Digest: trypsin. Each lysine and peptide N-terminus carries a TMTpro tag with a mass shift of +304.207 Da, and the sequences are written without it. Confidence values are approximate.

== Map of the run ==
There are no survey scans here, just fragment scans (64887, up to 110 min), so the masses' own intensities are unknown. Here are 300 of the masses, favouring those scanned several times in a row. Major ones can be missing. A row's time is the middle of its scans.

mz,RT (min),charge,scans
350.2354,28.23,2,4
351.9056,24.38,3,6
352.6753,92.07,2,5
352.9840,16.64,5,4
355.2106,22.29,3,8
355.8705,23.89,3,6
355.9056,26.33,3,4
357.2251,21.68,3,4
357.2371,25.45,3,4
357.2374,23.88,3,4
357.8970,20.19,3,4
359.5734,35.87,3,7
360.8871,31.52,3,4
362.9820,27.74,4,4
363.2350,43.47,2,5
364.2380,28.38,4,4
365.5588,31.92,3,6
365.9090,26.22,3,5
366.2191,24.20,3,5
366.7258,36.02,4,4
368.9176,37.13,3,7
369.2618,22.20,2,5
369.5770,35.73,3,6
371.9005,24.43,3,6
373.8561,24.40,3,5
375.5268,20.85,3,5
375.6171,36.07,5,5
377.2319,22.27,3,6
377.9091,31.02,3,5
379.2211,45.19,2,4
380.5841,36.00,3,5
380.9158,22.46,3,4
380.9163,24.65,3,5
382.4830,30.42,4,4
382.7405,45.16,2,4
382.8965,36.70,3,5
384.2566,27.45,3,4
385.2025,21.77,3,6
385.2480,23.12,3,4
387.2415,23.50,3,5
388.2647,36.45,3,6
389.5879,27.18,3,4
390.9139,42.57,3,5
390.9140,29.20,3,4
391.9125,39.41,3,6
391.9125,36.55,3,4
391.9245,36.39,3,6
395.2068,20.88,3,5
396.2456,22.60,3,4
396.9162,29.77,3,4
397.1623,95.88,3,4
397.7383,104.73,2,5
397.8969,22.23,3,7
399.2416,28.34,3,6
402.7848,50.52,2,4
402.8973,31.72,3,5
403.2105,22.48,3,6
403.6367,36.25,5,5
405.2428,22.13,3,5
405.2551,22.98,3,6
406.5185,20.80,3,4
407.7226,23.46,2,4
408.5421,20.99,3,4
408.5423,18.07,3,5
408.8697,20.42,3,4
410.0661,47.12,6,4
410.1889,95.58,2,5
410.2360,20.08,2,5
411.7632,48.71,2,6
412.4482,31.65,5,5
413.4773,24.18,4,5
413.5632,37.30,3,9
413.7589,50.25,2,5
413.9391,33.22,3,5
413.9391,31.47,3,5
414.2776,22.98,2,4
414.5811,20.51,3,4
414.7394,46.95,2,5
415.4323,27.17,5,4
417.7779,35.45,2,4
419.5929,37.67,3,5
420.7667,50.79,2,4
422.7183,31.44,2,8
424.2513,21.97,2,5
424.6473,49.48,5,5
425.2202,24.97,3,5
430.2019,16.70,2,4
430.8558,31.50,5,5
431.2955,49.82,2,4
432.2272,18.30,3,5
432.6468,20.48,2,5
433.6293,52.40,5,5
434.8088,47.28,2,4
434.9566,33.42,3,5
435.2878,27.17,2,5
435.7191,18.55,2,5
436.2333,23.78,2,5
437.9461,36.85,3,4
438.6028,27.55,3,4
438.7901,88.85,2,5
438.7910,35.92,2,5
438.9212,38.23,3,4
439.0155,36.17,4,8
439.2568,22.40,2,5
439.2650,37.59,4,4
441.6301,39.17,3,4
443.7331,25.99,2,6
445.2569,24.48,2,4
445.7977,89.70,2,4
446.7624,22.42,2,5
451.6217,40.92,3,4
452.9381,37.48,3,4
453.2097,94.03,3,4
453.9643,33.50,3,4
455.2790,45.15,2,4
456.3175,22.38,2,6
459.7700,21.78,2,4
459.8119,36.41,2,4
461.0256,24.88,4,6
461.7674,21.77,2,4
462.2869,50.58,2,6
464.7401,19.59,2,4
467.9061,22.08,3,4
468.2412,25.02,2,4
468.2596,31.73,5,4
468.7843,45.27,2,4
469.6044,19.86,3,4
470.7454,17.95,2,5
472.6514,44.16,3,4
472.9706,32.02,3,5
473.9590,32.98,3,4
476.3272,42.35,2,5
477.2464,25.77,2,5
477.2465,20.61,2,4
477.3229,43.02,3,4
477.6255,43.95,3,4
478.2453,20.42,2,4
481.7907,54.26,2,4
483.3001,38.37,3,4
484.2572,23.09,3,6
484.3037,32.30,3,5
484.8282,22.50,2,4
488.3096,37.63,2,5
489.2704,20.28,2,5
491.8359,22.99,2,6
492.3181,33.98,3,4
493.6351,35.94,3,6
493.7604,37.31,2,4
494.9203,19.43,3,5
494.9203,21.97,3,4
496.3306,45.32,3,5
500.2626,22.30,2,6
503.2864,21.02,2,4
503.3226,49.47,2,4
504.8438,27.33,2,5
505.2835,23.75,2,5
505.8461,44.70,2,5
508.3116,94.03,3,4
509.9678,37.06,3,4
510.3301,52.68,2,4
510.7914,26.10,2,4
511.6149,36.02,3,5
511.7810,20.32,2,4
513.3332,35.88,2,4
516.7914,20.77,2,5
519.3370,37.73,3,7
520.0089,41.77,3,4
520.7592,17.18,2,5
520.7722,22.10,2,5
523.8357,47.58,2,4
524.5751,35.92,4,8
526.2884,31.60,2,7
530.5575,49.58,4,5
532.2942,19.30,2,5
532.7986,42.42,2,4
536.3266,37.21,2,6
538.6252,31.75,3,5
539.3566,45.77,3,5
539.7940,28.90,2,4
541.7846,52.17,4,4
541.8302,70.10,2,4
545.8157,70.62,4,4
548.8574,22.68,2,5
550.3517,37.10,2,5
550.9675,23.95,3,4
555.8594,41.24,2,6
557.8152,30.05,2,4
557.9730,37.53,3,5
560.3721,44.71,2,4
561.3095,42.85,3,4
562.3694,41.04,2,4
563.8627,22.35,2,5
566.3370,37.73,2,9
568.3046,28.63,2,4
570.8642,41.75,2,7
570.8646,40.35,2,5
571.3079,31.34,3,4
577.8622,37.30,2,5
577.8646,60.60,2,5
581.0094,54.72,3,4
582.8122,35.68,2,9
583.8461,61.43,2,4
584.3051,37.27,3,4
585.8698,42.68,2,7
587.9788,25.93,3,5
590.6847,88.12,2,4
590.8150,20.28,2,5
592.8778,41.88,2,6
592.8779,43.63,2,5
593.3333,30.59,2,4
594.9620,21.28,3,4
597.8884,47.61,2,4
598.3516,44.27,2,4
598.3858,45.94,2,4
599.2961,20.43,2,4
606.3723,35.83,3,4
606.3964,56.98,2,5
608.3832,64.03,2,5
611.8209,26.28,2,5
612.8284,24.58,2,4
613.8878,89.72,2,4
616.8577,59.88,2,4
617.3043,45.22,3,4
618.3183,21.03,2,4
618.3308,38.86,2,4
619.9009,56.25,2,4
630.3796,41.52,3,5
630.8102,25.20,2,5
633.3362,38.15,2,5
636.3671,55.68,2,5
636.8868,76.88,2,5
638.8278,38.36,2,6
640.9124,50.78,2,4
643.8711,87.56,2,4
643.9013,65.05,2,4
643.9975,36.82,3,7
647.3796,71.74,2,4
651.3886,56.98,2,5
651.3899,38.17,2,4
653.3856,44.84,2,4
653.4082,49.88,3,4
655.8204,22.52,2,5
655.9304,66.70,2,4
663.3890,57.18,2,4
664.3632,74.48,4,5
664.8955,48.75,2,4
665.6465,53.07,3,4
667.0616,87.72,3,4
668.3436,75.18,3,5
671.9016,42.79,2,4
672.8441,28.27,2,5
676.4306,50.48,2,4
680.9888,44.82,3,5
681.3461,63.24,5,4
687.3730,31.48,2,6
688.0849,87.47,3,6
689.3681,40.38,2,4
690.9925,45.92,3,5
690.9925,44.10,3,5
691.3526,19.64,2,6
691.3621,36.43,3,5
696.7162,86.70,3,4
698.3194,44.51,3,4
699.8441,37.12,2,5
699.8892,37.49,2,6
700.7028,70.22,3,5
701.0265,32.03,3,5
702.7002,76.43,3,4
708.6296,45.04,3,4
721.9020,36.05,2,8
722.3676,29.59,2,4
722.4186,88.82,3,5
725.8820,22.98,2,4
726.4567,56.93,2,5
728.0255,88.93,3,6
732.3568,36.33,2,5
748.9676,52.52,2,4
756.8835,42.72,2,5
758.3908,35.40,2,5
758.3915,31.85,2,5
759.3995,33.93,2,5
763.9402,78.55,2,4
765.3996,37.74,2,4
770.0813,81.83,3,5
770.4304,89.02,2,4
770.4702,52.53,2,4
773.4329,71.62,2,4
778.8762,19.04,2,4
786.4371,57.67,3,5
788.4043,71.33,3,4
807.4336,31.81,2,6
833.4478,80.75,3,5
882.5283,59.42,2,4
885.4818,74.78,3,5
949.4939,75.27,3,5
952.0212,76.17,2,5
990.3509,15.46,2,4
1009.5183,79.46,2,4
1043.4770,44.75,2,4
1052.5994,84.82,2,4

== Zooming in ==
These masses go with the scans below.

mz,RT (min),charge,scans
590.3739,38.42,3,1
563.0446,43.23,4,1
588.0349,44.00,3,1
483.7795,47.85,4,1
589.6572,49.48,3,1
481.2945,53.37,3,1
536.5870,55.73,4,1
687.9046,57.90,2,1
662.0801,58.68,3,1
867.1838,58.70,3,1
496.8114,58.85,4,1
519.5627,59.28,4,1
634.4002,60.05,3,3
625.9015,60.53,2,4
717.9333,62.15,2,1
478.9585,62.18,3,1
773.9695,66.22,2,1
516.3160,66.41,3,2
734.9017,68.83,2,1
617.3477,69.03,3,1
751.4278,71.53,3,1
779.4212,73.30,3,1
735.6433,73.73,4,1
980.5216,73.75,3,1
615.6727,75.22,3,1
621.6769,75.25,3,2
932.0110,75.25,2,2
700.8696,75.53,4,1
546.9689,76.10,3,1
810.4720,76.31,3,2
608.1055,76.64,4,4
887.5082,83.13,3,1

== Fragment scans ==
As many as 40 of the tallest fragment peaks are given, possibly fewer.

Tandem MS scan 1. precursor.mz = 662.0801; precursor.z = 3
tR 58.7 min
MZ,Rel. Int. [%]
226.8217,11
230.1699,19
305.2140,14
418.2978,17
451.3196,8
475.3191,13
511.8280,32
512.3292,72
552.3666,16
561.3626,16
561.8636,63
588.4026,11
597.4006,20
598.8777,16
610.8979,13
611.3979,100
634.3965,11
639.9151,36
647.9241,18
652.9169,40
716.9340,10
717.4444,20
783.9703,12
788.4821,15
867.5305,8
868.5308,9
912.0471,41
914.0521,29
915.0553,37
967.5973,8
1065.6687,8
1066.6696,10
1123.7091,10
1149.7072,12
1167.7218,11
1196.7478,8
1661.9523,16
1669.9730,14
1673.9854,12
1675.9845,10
Hits:
* LGIEAPKDTK (confident)
Identified fragments:
305.21,intact tag
418.30,b1+
451.32,y1+
475.32,b2+
552.37,y2+
588.40,b3+
598.88,y5++
634.40,y6++
716.93,b8++
717.44,b4+
783.97,y9++
788.48,b5+
867.53,b6-H2O+
868.53,b6-H2O+ M+1
1196.75,y5+

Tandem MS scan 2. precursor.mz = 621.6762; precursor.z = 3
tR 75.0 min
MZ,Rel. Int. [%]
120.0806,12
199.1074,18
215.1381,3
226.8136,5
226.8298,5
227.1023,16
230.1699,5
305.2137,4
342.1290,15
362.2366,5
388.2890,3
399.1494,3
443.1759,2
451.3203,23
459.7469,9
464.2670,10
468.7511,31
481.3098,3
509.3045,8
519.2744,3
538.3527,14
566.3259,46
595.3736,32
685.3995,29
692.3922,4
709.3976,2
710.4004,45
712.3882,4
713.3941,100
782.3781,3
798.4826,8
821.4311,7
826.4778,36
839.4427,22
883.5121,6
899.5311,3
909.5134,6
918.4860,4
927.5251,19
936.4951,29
Hits:
* GFGFITPEDGSK (confident)
Identified fragments:
120.08,immonium F
199.11,internal TP
215.14,internal IT
227.10,internal PE
305.21,intact tag
342.13,internal PED
362.24,b1+
399.15,internal PEDG
443.18,internal TPED
451.32,y1+
459.75,y6-H2O++
468.75,y6++
481.31,a2+
509.30,b2+
519.27,y7++
538.35,y2+
566.33,b3+
595.37,y3+
685.40,a4+
692.39,y4-H2O+
710.40,y4+
713.39,b4+
798.48,a5+
821.43,y5-H2O+
826.48,b5+
839.44,y5+
899.53,a6+
909.51,b6-H2O+
918.49,y6-H2O+
927.53,b6+
936.50,y6+

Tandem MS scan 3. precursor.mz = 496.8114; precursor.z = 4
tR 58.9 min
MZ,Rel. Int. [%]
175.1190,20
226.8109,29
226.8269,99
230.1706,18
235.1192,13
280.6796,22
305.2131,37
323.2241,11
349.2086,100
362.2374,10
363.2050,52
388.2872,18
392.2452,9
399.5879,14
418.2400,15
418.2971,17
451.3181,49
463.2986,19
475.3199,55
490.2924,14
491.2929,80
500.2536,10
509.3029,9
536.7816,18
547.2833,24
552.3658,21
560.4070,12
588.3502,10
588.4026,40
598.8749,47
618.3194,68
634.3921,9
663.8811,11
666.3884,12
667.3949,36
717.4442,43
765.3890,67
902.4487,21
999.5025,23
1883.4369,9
Same neutral mass as scan 1, in a different charge state and at about the same time. Shared peaks include scan 1's b1+, b2+, b3+, b4+, y1+, y2+, y5++ and y6++.
Hits:
* LGIEAPKDTK (confident)
Identified fragments:
305.21,intact tag
399.59,y5+++
418.30,b1+
451.32,y1+
475.32,b2+
552.37,y2+
560.41,a3+
588.40,b3+
598.87,y5++
634.39,y6++
667.39,y3+
717.44,b4+
Likely co-fragmented peptide: WPHFAEATAR (3+, m/z 497.27): y1+ 175.12, y4+ 418.24, y5+ 547.28, y6+ 618.32, y7+ 765.39, y8+ 902.45, y9+ 999.50

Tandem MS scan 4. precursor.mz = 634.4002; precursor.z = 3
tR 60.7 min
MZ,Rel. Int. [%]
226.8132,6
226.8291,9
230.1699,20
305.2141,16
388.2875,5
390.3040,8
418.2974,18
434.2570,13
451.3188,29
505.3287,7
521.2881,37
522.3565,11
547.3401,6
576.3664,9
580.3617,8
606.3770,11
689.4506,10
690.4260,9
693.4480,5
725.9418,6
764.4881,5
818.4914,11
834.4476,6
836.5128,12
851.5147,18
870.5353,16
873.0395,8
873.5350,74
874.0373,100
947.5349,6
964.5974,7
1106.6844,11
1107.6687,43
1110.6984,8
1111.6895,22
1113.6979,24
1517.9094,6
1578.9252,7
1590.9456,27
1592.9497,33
Hits:
* EISEALKAK (confident)
Identified fragments:
305.21,intact tag
434.26,b1+
451.32,y1+
505.33,y2-NH3+
522.36,y2+
547.34,b2+
606.38,a3+
690.43,b7++
725.94,b8++
834.45,b5+
947.53,b6+

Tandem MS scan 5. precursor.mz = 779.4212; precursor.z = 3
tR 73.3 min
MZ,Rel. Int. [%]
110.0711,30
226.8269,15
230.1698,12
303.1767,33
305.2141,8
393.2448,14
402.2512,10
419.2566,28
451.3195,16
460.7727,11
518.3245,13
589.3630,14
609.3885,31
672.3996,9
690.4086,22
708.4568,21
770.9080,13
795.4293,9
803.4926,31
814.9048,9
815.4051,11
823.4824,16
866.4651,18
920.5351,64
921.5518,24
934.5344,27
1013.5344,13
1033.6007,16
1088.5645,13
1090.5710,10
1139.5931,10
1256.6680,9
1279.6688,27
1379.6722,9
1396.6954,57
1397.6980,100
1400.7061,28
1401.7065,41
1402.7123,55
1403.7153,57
Hits:
* NVATLMVMDHPDVGTK (confident)
Identified fragments:
110.07,immonium H
305.21,intact tag
419.26,b1+
451.32,y1+
460.77,y6++
518.32,b2+
589.36,b3+
609.39,y3+
672.40,b4-H2O+
690.41,b4+
708.46,y4+
803.49,b5+
814.90,b12++
815.41,b12++ M+1
823.48,y5+
920.54,y6+
934.53,b6+
1033.60,b7+
1279.67,b9+

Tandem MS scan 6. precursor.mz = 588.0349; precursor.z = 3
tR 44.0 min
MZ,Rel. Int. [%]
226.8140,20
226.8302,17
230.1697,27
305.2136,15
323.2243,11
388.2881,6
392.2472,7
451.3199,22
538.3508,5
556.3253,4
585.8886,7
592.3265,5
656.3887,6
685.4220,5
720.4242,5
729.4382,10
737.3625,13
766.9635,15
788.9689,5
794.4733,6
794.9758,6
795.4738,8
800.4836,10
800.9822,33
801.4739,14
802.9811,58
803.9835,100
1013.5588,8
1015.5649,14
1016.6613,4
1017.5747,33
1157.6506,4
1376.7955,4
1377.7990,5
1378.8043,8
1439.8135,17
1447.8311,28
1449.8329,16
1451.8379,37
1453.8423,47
Hits:
* SAESSLKK (probable)
Identified fragments:
305.21,intact tag
392.25,b1+
451.32,y1+
585.89,y5++
592.33,b3+
656.39,b7++

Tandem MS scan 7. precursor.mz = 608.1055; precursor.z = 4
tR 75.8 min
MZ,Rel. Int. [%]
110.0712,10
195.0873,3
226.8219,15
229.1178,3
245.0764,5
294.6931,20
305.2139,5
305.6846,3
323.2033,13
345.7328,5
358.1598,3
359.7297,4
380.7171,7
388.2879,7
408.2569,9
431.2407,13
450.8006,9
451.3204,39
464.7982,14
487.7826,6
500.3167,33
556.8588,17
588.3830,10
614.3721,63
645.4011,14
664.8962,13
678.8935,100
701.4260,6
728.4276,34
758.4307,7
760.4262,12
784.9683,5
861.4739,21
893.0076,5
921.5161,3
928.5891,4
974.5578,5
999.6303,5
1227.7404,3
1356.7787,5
Hits:
* RGSLPIALDEVITDGHK (confident)
Identified fragments:
110.07,immonium H
195.09,internal GH
229.12,internal LD
245.08,internal DE
294.69,y2++
305.21,intact tag
323.20,y3++
358.16,internal LDE
359.73,b4++
380.72,y4++
408.26,b5++
431.24,y5++
451.32,y1+
464.80,b6++
487.78,y6++
500.32,b7++
556.86,b8++
588.38,y2+
614.37,b9++
645.40,y3+
678.89,b10++
701.43,b4-NH3+
728.43,b11++
760.43,y4+
784.97,b12++
861.47,y5+
893.01,b14++
921.52,b15++
928.59,b6+
974.56,y6+
999.63,b7+
1227.74,b9+
1356.78,b10+

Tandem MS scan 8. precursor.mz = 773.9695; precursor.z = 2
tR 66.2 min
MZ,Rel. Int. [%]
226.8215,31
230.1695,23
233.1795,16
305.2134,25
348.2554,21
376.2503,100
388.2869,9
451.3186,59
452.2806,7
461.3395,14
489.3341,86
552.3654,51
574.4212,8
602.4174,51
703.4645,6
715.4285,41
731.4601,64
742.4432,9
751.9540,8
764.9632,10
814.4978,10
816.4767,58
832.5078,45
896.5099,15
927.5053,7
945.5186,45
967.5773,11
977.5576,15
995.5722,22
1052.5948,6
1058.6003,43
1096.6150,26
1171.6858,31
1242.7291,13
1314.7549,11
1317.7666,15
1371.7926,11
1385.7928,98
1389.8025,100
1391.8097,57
Hits:
* AILETYTK (confident)
Identified fragments:
305.21,intact tag
348.26,a1+
376.25,b1+
451.32,y1+
461.34,a2+
489.33,b2+
552.37,y2+
574.42,a3+
602.42,b3+
703.46,a4+
715.43,y3+
731.46,b4+
764.96,precursor-H2O++
814.50,b5-H2O+
816.48,y4+
832.51,b5+
927.51,y5-H2O+
945.52,y5+
967.58,a6+
977.56,b6-H2O+
995.57,b6+
1058.60,y6+
1096.62,b7+
1171.69,y7+

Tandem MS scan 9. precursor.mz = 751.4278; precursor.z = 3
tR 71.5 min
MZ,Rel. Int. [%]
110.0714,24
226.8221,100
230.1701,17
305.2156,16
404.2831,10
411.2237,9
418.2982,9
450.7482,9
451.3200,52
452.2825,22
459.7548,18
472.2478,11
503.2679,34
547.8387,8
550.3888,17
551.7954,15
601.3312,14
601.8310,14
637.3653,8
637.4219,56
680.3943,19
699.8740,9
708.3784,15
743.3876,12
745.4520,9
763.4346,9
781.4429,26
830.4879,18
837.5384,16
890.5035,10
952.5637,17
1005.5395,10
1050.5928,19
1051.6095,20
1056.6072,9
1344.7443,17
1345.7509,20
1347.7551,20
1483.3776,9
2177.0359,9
Hits:
* VFQ(deam)THSPVVDSISVK (confident)
Identified fragments:
110.07,immonium H
305.22,intact tag
404.28,b1+
411.22,internal PVVD
450.75,b5-H2O++
451.32,y1+
459.75,b5++
503.27,b6++
550.39,y2+
551.80,b7++
601.33,b8++
601.83,b8++ M+1
637.42,y3+
680.39,b3+
708.38,b10++
743.39,b11-NH3++
763.43,b4-H2O+
781.44,b4+
837.54,y5+
952.56,y6+
1005.54,b6+

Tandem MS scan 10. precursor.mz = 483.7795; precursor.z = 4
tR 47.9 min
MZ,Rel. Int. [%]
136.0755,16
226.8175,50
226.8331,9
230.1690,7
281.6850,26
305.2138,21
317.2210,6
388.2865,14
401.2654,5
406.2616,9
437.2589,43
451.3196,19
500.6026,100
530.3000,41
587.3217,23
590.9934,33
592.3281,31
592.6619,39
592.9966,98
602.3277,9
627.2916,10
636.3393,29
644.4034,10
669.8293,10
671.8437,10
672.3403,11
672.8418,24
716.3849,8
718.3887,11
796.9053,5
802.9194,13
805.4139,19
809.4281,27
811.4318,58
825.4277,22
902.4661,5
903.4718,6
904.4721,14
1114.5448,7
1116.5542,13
Hits:
* TRVPDMSAYRK (confident)
Identified fragments:
136.08,immonium Y
281.69,b2++
305.21,intact tag
406.26,b1+
437.26,b5++
451.32,y1+
530.30,y6++
636.34,y8++
644.40,b3-NH3+

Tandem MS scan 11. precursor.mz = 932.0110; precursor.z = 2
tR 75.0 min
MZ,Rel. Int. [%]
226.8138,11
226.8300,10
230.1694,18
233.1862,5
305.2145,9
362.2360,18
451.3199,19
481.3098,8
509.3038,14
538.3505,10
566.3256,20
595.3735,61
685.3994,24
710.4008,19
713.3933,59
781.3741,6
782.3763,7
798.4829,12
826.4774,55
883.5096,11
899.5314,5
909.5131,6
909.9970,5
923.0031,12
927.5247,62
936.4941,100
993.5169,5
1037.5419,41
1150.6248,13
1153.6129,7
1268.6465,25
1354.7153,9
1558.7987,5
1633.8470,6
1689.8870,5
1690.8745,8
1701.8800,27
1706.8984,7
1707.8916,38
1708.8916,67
Same neutral mass as scan 2, at another charge and at about the same time. Shared peaks include scan 2's b4+, b5+, b6+, y1+, y2+, y3+, y4+ and y6+.
Hits:
* GFGFITPEDGSK (confident)
Identified fragments:
305.21,intact tag
362.24,b1+
451.32,y1+
481.31,a2+
509.30,b2+
538.35,y2+
566.33,b3+
595.37,y3+
685.40,a4+
710.40,y4+
713.39,b4+
798.48,a5+
826.48,b5+
899.53,a6+
909.51,b6-H2O+
923.00,precursor-H2O++
927.52,b6+
936.49,y6+
1037.54,y7+
1150.62,y8+
1153.61,b8+
1268.65,b9+
1354.72,y10+

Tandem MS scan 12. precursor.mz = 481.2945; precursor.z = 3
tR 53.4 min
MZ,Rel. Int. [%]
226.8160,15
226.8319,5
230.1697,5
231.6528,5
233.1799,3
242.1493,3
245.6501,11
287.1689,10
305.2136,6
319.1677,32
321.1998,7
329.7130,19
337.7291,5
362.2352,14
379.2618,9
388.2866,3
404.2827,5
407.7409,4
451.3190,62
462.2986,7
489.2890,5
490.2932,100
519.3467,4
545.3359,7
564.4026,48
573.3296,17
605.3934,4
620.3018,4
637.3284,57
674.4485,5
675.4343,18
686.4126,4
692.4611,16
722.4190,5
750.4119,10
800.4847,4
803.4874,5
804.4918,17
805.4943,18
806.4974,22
Hits:
* GQM(ox)IQLK (confident)
Identified fragments:
242.15,internal IQ
305.21,intact tag
362.24,b1+
451.32,y1+
462.30,a2+
490.29,b2+
564.40,y2+
573.33,b3-CH4SO+
620.30,b3-NH3+
637.33,b3+
674.45,y3-H2O+
675.43,y3-NH3+
686.41,b4-CH4SO+
692.46,y3+
722.42,a4+
750.41,b4+

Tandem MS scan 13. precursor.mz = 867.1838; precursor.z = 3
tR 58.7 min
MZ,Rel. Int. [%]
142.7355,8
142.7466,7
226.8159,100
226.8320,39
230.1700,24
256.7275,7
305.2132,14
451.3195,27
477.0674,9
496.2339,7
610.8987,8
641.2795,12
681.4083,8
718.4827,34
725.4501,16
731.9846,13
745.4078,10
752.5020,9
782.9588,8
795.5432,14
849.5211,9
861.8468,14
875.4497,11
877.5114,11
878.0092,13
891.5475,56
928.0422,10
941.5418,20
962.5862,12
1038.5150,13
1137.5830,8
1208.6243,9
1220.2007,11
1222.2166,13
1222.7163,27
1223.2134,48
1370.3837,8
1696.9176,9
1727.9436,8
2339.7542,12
Hits:
* GQQEQYVALKQPAVK (confident)
Identified fragments:
305.21,intact tag
451.32,y1+
718.48,y4+
731.98,y8++
875.45,b5+
877.51,b10++
878.01,b10++ M+1
941.54,b11++
1038.52,b6+
1137.58,b7+
1208.62,b8+

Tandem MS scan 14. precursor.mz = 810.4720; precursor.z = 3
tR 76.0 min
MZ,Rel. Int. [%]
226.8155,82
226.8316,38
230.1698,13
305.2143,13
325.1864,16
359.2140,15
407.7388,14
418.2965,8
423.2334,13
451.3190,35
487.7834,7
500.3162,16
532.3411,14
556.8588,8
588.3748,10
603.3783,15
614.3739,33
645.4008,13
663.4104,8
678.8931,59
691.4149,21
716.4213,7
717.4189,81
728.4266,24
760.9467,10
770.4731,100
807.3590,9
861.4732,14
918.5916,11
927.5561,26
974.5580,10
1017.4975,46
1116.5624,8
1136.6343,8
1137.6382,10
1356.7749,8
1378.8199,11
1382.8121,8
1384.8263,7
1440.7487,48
The same neutral mass as scan 7, at another charge and at about the same time. Recurring here: that scan's b10++, b11++, y1+, y2+, y3+, y5+, y6+ and y6++.
Hits:
* RGSLPIALDEVITDGHK (confident)
Identified fragments:
305.21,intact tag
451.32,y1+
487.78,y6++
500.32,b7++
556.86,b8++
588.37,y2+
614.37,b9++
645.40,y3+
678.89,b10++
728.43,b11++
861.47,y5+
974.56,y6+
1356.77,b10+

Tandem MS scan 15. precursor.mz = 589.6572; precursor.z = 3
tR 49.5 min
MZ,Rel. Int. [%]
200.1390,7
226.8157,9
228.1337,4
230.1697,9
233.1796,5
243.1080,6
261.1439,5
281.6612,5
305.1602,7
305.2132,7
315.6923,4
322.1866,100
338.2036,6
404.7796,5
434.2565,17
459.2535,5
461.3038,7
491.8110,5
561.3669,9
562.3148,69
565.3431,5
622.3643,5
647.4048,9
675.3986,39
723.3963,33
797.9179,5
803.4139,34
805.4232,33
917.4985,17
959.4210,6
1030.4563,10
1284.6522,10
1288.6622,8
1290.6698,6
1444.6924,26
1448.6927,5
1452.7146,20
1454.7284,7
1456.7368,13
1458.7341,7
Hits:
* KASSFNSDFR (probable)
Identified fragments:
305.16,y2-NH3+
305.21,intact tag
322.19,y2+
404.78,b2++
491.81,b4++
565.34,b5++
622.36,b6++
723.40,b8++
959.42,y8+
1030.46,y9+

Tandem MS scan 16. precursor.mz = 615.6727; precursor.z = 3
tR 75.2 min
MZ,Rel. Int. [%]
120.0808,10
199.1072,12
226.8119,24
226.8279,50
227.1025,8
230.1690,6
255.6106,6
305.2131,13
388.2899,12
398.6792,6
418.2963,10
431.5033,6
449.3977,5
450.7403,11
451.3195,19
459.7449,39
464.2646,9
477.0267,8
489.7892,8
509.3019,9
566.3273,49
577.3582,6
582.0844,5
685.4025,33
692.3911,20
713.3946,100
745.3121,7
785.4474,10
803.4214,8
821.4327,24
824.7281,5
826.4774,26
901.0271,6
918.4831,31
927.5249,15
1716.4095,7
Relative to scan 2, the neutral mass is about 18.01 Da lighter. Shared peaks include scan 2's b2+, b3+, b4+, b5+, b6+ and y1+. Moved by the same mass, divided by the ion's charge: that scan's y3+ to 577.36, y4+ to 692.39, y5+ to 821.43, y6+ to 918.48, y6++ to 459.74.
Hits:
* GFGFITPEDGS(-h2o)K (likely)
* GFGFITPED(-h2o)GSK (unlikely)
These differ only in where the modification sits.
Identified fragments under the best match:
120.08,immonium F
199.11,internal TP
227.10,internal PE
305.21,intact tag
450.74,y6-H2O++
451.32,y1+
459.74,y6++
509.30,b2+
566.33,b3+
577.36,y3+
685.40,a4+
692.39,y4+
713.39,b4+
803.42,y5-H2O+
821.43,y5+
826.48,b5+
918.48,y6+
927.52,b6+

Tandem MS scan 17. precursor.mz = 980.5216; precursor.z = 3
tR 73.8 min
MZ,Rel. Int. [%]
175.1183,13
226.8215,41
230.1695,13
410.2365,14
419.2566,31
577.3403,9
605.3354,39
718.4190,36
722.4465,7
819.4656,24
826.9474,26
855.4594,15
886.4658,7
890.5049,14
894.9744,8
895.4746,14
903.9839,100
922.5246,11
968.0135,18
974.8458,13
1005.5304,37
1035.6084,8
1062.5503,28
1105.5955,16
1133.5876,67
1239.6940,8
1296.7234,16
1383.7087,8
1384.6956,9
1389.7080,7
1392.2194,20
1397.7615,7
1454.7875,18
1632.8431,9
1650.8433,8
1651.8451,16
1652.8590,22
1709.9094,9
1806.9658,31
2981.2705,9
Hits:
* NWLTADGAPGPTGTGGFIAEKDR (confident)
Identified fragments:
175.12,y1+
419.26,b1+
577.34,a2+
605.34,b2+
718.42,b3+
722.45,y3+
819.47,b4+
826.95,y13++
855.46,y14++
890.50,b5+
894.97,y15-H2O++
895.47,y15-NH3++
903.98,y15++
922.52,y5+
968.01,y17++
974.85,precursor-NH3+++
1005.53,b6+
1035.61,y6+
1062.55,b7+
1105.60,a8+
1133.59,b8+
1239.69,y8+
1296.72,y9+
1397.76,y10+
1454.79,y11+
1709.91,y14+
1806.97,y15+

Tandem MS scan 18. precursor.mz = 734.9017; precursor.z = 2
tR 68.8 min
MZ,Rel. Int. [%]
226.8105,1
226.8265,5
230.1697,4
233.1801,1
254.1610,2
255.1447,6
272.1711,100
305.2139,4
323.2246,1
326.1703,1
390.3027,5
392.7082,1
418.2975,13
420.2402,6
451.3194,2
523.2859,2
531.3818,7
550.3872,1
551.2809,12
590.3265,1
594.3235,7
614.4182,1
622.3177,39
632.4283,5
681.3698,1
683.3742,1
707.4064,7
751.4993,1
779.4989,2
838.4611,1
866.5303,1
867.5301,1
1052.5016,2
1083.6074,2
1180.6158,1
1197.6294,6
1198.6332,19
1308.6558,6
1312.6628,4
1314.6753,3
Hits:
* ILTFSSEDPR (likely)
* LLTFSSEDPR (unlikely)
Leucine and isoleucine cannot be told apart here.
Identified fragments under the best match:
254.16,y2-H2O+
255.14,y2-NH3+
272.17,y2+
305.21,intact tag
390.30,a1+
418.30,b1+
531.38,b2+
614.42,b3-H2O+
632.43,b3+
751.50,a4+
779.50,b4+
866.53,b5+
1197.63,b8+

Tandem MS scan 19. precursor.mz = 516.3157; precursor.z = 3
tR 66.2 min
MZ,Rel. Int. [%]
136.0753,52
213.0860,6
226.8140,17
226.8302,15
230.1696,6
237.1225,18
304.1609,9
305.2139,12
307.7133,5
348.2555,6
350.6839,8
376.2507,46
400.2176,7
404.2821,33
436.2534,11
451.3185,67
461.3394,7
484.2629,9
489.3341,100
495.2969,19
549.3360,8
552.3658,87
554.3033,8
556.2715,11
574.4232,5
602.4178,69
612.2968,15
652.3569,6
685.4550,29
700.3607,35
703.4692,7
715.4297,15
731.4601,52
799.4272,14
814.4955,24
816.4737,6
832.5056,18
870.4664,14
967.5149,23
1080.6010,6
The same neutral mass as scan 8, in a different charge state and at about the same time. The peaks in common include scan 8's b2+, b3+, b4+, b5+, y1+, y2+, y3+ and y4+.
Hits:
* AILETYTK (confident)
Identified fragments:
136.08,immonium Y
305.21,intact tag
348.26,a1+
376.25,b1+
451.32,y1+
461.34,a2+
489.33,b2+
552.37,y2+
574.42,a3+
602.42,b3+
703.47,a4+
715.43,y3+
731.46,b4+
814.50,b5-H2O+
816.47,y4+
832.51,b5+

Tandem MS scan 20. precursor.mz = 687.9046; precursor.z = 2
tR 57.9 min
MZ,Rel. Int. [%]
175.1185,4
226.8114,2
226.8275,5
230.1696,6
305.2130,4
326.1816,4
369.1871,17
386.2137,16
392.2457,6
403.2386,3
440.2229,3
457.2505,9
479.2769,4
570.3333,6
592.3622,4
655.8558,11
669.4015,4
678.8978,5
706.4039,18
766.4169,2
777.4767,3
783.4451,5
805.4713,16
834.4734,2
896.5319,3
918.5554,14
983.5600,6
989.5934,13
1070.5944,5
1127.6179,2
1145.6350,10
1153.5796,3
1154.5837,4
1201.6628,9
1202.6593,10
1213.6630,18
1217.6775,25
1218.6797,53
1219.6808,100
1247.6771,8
Hits:
* SSLNVLAPGGR (confident)
Identified fragments:
175.12,y1+
305.21,intact tag
369.19,y4-NH3+
386.21,y4+
392.25,b1+
440.22,y5-NH3+
457.25,y5+
479.28,b2+
570.33,y6+
592.36,b3+
669.40,y7+
678.90,precursor-H2O++
706.40,b4+
766.42,y8-NH3+
777.48,a5+
783.45,y8+
805.47,b5+
896.53,y9+
918.56,b6+
983.56,y10+
989.59,b7+

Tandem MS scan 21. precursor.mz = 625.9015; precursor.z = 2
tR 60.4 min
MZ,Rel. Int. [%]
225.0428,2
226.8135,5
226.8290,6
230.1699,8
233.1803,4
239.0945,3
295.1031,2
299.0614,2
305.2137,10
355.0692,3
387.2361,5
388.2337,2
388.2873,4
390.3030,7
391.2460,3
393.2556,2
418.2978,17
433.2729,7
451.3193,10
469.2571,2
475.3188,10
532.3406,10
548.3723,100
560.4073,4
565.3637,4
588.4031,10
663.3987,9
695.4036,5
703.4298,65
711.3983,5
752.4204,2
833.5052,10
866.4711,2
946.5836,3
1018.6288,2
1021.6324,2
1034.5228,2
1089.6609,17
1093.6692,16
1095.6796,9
Hits: none found

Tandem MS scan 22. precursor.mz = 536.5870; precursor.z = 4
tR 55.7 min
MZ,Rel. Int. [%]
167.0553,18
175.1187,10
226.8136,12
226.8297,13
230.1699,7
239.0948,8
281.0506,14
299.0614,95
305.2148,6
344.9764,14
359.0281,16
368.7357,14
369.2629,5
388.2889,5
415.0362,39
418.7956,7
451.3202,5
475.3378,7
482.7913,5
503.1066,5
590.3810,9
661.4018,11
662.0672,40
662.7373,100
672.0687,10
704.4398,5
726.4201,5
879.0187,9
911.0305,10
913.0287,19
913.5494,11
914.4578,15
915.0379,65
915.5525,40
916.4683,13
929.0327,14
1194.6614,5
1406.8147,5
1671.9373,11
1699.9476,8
Hits:
* KVITELDKER (probable)
Identified fragments:
175.12,y1+
305.21,intact tag
368.74,y3++
369.26,b1++
418.80,b2++
475.34,b3++
482.79,y5++
590.38,b5++
704.44,b7++
1194.66,y7+
1406.81,y9+

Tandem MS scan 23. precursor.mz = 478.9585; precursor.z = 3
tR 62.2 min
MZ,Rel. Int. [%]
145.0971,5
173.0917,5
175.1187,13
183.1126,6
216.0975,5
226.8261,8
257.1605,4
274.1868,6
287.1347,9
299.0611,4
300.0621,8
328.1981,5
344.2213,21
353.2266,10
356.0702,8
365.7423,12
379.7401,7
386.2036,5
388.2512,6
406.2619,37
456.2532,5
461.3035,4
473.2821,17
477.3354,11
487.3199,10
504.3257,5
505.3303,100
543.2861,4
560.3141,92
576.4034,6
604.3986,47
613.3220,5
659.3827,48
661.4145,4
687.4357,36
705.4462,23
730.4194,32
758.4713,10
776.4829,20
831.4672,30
Hits:
* TVVTAVSQAVR (confident)
Identified fragments:
145.10,internal TA-CO
173.09,internal TA
175.12,y1+
216.10,internal SQ
257.16,y2-NH3+
274.19,y2+
287.13,internal SQA
328.20,y3-NH3+
386.20,internal AVSQ
406.26,b1+
456.25,y4-NH3+
473.28,y4+
477.34,a2+
487.32,b2-H2O+
505.33,b2+
543.29,y5-NH3+
560.31,y5+
576.40,a3+
604.40,b3+
659.38,y6+
687.44,b4-H2O+
705.45,b4+
730.42,y7+
758.47,b5-H2O+
776.48,b5+
831.47,y8+

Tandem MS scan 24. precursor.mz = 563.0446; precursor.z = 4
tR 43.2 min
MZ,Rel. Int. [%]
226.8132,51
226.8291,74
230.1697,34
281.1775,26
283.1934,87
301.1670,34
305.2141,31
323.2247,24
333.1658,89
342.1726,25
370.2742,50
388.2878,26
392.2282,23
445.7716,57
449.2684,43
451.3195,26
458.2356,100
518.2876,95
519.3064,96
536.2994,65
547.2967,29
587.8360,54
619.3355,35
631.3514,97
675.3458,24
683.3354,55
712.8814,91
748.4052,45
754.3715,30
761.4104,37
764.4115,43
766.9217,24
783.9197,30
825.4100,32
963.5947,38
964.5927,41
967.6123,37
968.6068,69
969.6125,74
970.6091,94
Hits:
* GSSM(ox)AAYSHFKPADR (confident)
Identified fragments:
305.21,intact tag
392.23,y7+++
445.77,y5++
449.27,b2+
458.24,y4+
518.29,b3-H2O+
519.31,y6++
536.30,b3+
587.84,y7++
619.34,b4-CH4SO+
631.35,y8++
683.34,b4+
712.88,y9++
748.41,y10++
754.37,b5+
761.41,b6-CH4SO+
783.92,y11++
825.41,b6+

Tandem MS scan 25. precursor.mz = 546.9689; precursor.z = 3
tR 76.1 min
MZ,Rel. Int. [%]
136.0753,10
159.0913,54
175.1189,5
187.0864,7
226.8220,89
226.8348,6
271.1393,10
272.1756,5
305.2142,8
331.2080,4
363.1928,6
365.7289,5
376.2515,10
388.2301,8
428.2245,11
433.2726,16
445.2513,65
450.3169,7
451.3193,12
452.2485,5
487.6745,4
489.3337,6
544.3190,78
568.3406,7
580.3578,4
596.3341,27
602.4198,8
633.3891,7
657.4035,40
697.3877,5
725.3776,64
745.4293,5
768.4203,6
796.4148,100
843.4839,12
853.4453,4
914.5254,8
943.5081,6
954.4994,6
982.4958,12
Hits:
* AGYEAWLVGGGVR (confident)
Identified fragments:
136.08,immonium Y
159.09,immonium W
175.12,y1+
271.14,internal VGGG
305.21,intact tag
331.21,y3+
376.25,b1+
388.23,y4+
428.22,y5-NH3+
433.27,b2+
445.25,y5+
544.32,y6+
568.34,a3+
596.33,b3+
657.40,y7+
697.39,a4+
725.38,b4+
768.42,a5+
796.41,b5+
843.48,y8+
914.53,y9+
954.50,a6+
982.50,b6+

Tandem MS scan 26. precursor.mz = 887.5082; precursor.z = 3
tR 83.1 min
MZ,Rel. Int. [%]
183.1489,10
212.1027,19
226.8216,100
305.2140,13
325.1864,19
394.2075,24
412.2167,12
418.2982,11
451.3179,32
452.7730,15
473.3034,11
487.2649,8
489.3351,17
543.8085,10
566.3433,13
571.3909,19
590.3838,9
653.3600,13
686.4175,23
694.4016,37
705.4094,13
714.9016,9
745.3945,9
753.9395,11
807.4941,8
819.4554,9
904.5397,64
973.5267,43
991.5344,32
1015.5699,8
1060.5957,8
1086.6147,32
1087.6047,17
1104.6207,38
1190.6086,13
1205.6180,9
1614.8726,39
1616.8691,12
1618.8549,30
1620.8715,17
Hits:
* IATDNATIPNLSLQPLGADK (confident)
Identified fragments:
212.10,internal PN
305.21,intact tag
325.19,internal IPN
412.22,internal PNLS
418.30,b1+
451.32,y1+
452.77,y6++
489.34,b2+
566.34,y2+
590.38,b3+
653.36,internal PNLSLQ
694.40,y4+
705.41,b4+
807.49,y5+
819.46,b5+
904.54,y6+
973.53,b7-H2O+
991.53,b7+
1015.57,y7-NH3+
1087.60,b8-NH3+
1104.62,b8+

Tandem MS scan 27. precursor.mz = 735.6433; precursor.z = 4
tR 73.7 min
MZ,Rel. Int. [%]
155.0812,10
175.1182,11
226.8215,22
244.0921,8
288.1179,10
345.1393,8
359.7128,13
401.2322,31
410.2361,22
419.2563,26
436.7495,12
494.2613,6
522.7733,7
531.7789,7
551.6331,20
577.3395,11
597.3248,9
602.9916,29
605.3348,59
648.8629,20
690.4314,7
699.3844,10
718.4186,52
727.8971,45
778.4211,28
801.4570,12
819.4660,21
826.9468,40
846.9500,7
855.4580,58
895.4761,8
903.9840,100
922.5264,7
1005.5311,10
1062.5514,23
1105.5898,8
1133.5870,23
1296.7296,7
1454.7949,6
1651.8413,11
The same neutral mass as scan 17, at another charge and at about the same time. Shared peaks include that scan's b8+, y1+, y5+, y9+, y11+, y13++, y14++ and y15++.
Hits:
* NWLTADGAPGPTGTGGFIAEKDR (confident)
Identified fragments:
155.08,internal PG
175.12,y1+
244.09,internal ADG
288.12,internal TAD
345.14,internal TADG
419.26,b1+
551.63,y13+++
577.34,a2+
602.99,y15+++
605.33,b2+
648.86,y9++
699.38,y10++
718.42,b3+
727.90,y11++
778.42,y12++
801.46,b4-H2O+
819.47,b4+
826.95,y13++
846.95,y14-NH3++
855.46,y14++
895.48,y15-NH3++
903.98,y15++
922.53,y5+
1005.53,b6+
1062.55,b7+
1105.59,a8+
1133.59,b8+
1296.73,y9+
1454.79,y11+

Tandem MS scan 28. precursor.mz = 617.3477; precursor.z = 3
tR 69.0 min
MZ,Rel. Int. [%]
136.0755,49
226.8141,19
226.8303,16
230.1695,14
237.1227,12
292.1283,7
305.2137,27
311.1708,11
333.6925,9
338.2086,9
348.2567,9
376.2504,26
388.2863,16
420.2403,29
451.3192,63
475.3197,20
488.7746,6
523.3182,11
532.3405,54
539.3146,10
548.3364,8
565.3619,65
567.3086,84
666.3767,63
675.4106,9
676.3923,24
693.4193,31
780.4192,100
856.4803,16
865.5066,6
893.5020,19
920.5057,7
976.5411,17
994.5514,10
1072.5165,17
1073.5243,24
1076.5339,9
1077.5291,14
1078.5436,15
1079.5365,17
Hits:
* DFVNLTYQNK (confident)
Identified fragments:
136.08,immonium Y
292.13,internal YQ
305.21,intact tag
420.24,b1+
451.32,y1+
539.31,a2+
548.34,y2-NH3+
565.36,y2+
567.31,b2+
666.38,b3+
675.41,y3-H2O+
676.39,y3-NH3+
693.42,y3+
780.42,b4+
856.48,y4+
865.51,a5+
893.50,b5+
976.54,b6-H2O+
994.55,b6+

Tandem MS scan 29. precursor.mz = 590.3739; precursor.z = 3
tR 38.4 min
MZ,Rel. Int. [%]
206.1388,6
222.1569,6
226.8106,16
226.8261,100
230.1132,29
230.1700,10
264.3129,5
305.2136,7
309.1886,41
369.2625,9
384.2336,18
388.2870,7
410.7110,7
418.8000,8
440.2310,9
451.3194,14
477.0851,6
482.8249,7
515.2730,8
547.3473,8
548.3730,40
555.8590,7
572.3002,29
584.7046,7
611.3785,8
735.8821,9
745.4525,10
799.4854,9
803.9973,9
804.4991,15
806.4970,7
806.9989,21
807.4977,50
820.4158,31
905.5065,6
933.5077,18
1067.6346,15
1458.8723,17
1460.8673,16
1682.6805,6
Hits:
* KVQEQPK (confident)
Identified fragments:
305.21,intact tag
369.26,b1++
418.80,b2++
451.32,y1+
482.82,b3++
547.35,b4++
548.37,y2+
584.70,precursor-NH3+++
611.38,b5++

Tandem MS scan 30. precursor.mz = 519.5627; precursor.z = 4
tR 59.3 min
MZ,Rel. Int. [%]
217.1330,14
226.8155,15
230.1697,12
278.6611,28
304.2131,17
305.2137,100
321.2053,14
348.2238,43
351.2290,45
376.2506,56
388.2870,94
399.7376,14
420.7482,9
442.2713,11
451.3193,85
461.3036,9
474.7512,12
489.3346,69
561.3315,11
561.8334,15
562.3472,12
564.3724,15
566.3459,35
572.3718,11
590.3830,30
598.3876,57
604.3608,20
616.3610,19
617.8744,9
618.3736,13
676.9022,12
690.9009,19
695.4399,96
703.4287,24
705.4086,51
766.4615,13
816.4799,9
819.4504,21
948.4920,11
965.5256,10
Hits:
* ALTDNEKPFK (confident)
Identified fragments:
305.21,intact tag
348.22,y3++
376.25,b1+
451.32,y1+
489.33,b2+
562.35,internal EK
564.37,y4++
572.37,b3-H2O+
590.38,b3+
598.39,y2+
690.90,b7++
695.44,y3+
705.41,b4+
819.45,b5+
948.49,b6+

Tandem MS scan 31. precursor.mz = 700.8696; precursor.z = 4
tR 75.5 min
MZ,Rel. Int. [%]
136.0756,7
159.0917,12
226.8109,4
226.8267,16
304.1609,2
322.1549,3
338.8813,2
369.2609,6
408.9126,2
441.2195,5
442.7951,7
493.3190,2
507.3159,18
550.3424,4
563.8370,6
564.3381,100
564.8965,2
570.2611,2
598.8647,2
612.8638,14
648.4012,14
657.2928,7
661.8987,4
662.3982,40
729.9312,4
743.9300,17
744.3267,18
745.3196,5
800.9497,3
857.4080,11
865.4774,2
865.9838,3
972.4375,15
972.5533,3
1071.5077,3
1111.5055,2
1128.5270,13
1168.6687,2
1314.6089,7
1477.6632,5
Hits:
* KFENPVYWGVDLSSEHER (confident)
Identified fragments:
136.08,immonium Y
159.09,immonium W
304.16,y2+
369.26,b1++
441.22,y3+
442.80,b2++
507.32,b3++
564.34,b4++
570.26,y4+
612.86,b5++
657.29,y5+
662.40,b6++
743.93,b7++
744.33,y6+
857.41,y7+
865.48,b9++
865.98,b9++ M+1
972.44,y8+
1071.51,y9+
1111.51,y10-NH3+
1128.53,y10+
1314.61,y11+
1477.66,y12+

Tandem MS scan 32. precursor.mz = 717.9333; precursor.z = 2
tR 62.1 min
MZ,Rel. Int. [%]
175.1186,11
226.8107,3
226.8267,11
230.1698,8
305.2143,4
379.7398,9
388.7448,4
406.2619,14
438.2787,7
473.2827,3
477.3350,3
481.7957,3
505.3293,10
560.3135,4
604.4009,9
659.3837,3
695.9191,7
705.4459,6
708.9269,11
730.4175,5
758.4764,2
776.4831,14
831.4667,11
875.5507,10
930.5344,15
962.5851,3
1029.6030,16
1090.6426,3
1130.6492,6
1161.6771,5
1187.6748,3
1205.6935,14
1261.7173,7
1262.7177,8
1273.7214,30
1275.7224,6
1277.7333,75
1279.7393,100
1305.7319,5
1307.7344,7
The same neutral mass as scan 23, at another charge and at about the same time. Shared peaks include that scan's b4+, b5+, y1+, y4+, y5+, y6+, y7+ and y8+.
Hits:
* TVVTAVSQAVR (confident)
Identified fragments:
175.12,y1+
305.21,intact tag
406.26,b1+
473.28,y4+
477.34,a2+
505.33,b2+
560.31,y5+
604.40,b3+
659.38,y6+
705.45,b4+
708.93,precursor-H2O++
730.42,y7+
758.48,b5-H2O+
776.48,b5+
831.47,y8+
875.55,b6+
930.53,y9+
962.59,b7+
1029.60,y10+
1090.64,b8+
1161.68,b9+

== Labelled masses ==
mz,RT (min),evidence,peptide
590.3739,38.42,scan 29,KVQEQPK
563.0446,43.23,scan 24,GSSM(ox)AAYSHFKPADR
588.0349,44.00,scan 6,SAESSLKK
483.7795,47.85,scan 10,TRVPDMSAYRK
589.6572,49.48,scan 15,KASSFNSDFR
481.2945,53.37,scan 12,GQM(ox)IQLK
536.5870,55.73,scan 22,KVITELDKER
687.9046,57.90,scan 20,SSLNVLAPGGR
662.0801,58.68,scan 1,LGIEAPKDTK
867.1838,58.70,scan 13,GQQEQYVALKQPAVK
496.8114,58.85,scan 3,LGIEAPKDTK
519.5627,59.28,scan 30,ALTDNEKPFK
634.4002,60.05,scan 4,EISEALKAK
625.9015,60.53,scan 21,unlabelled
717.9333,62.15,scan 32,TVVTAVSQAVR
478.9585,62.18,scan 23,TVVTAVSQAVR
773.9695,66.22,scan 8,AILETYTK
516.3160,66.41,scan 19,AILETYTK
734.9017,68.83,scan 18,ILTFSSEDPR (I or L uncertain)
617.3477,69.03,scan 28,DFVNLTYQNK
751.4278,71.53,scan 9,VFQ(deam)THSPVVDSISVK
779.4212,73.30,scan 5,NVATLMVMDHPDVGTK
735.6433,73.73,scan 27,NWLTADGAPGPTGTGGFIAEKDR
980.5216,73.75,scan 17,NWLTADGAPGPTGTGGFIAEKDR
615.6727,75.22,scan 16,GFGFITPEDGS(-h2o)K (site uncertain)
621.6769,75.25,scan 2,GFGFITPEDGSK
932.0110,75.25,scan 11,GFGFITPEDGSK
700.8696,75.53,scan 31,KFENPVYWGVDLSSEHER
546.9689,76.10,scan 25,AGYEAWLVGGGVR
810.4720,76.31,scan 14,RGSLPIALDEVITDGHK
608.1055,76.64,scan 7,RGSLPIALDEVITDGHK
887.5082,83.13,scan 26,IATDNATIPNLSLQPLGADK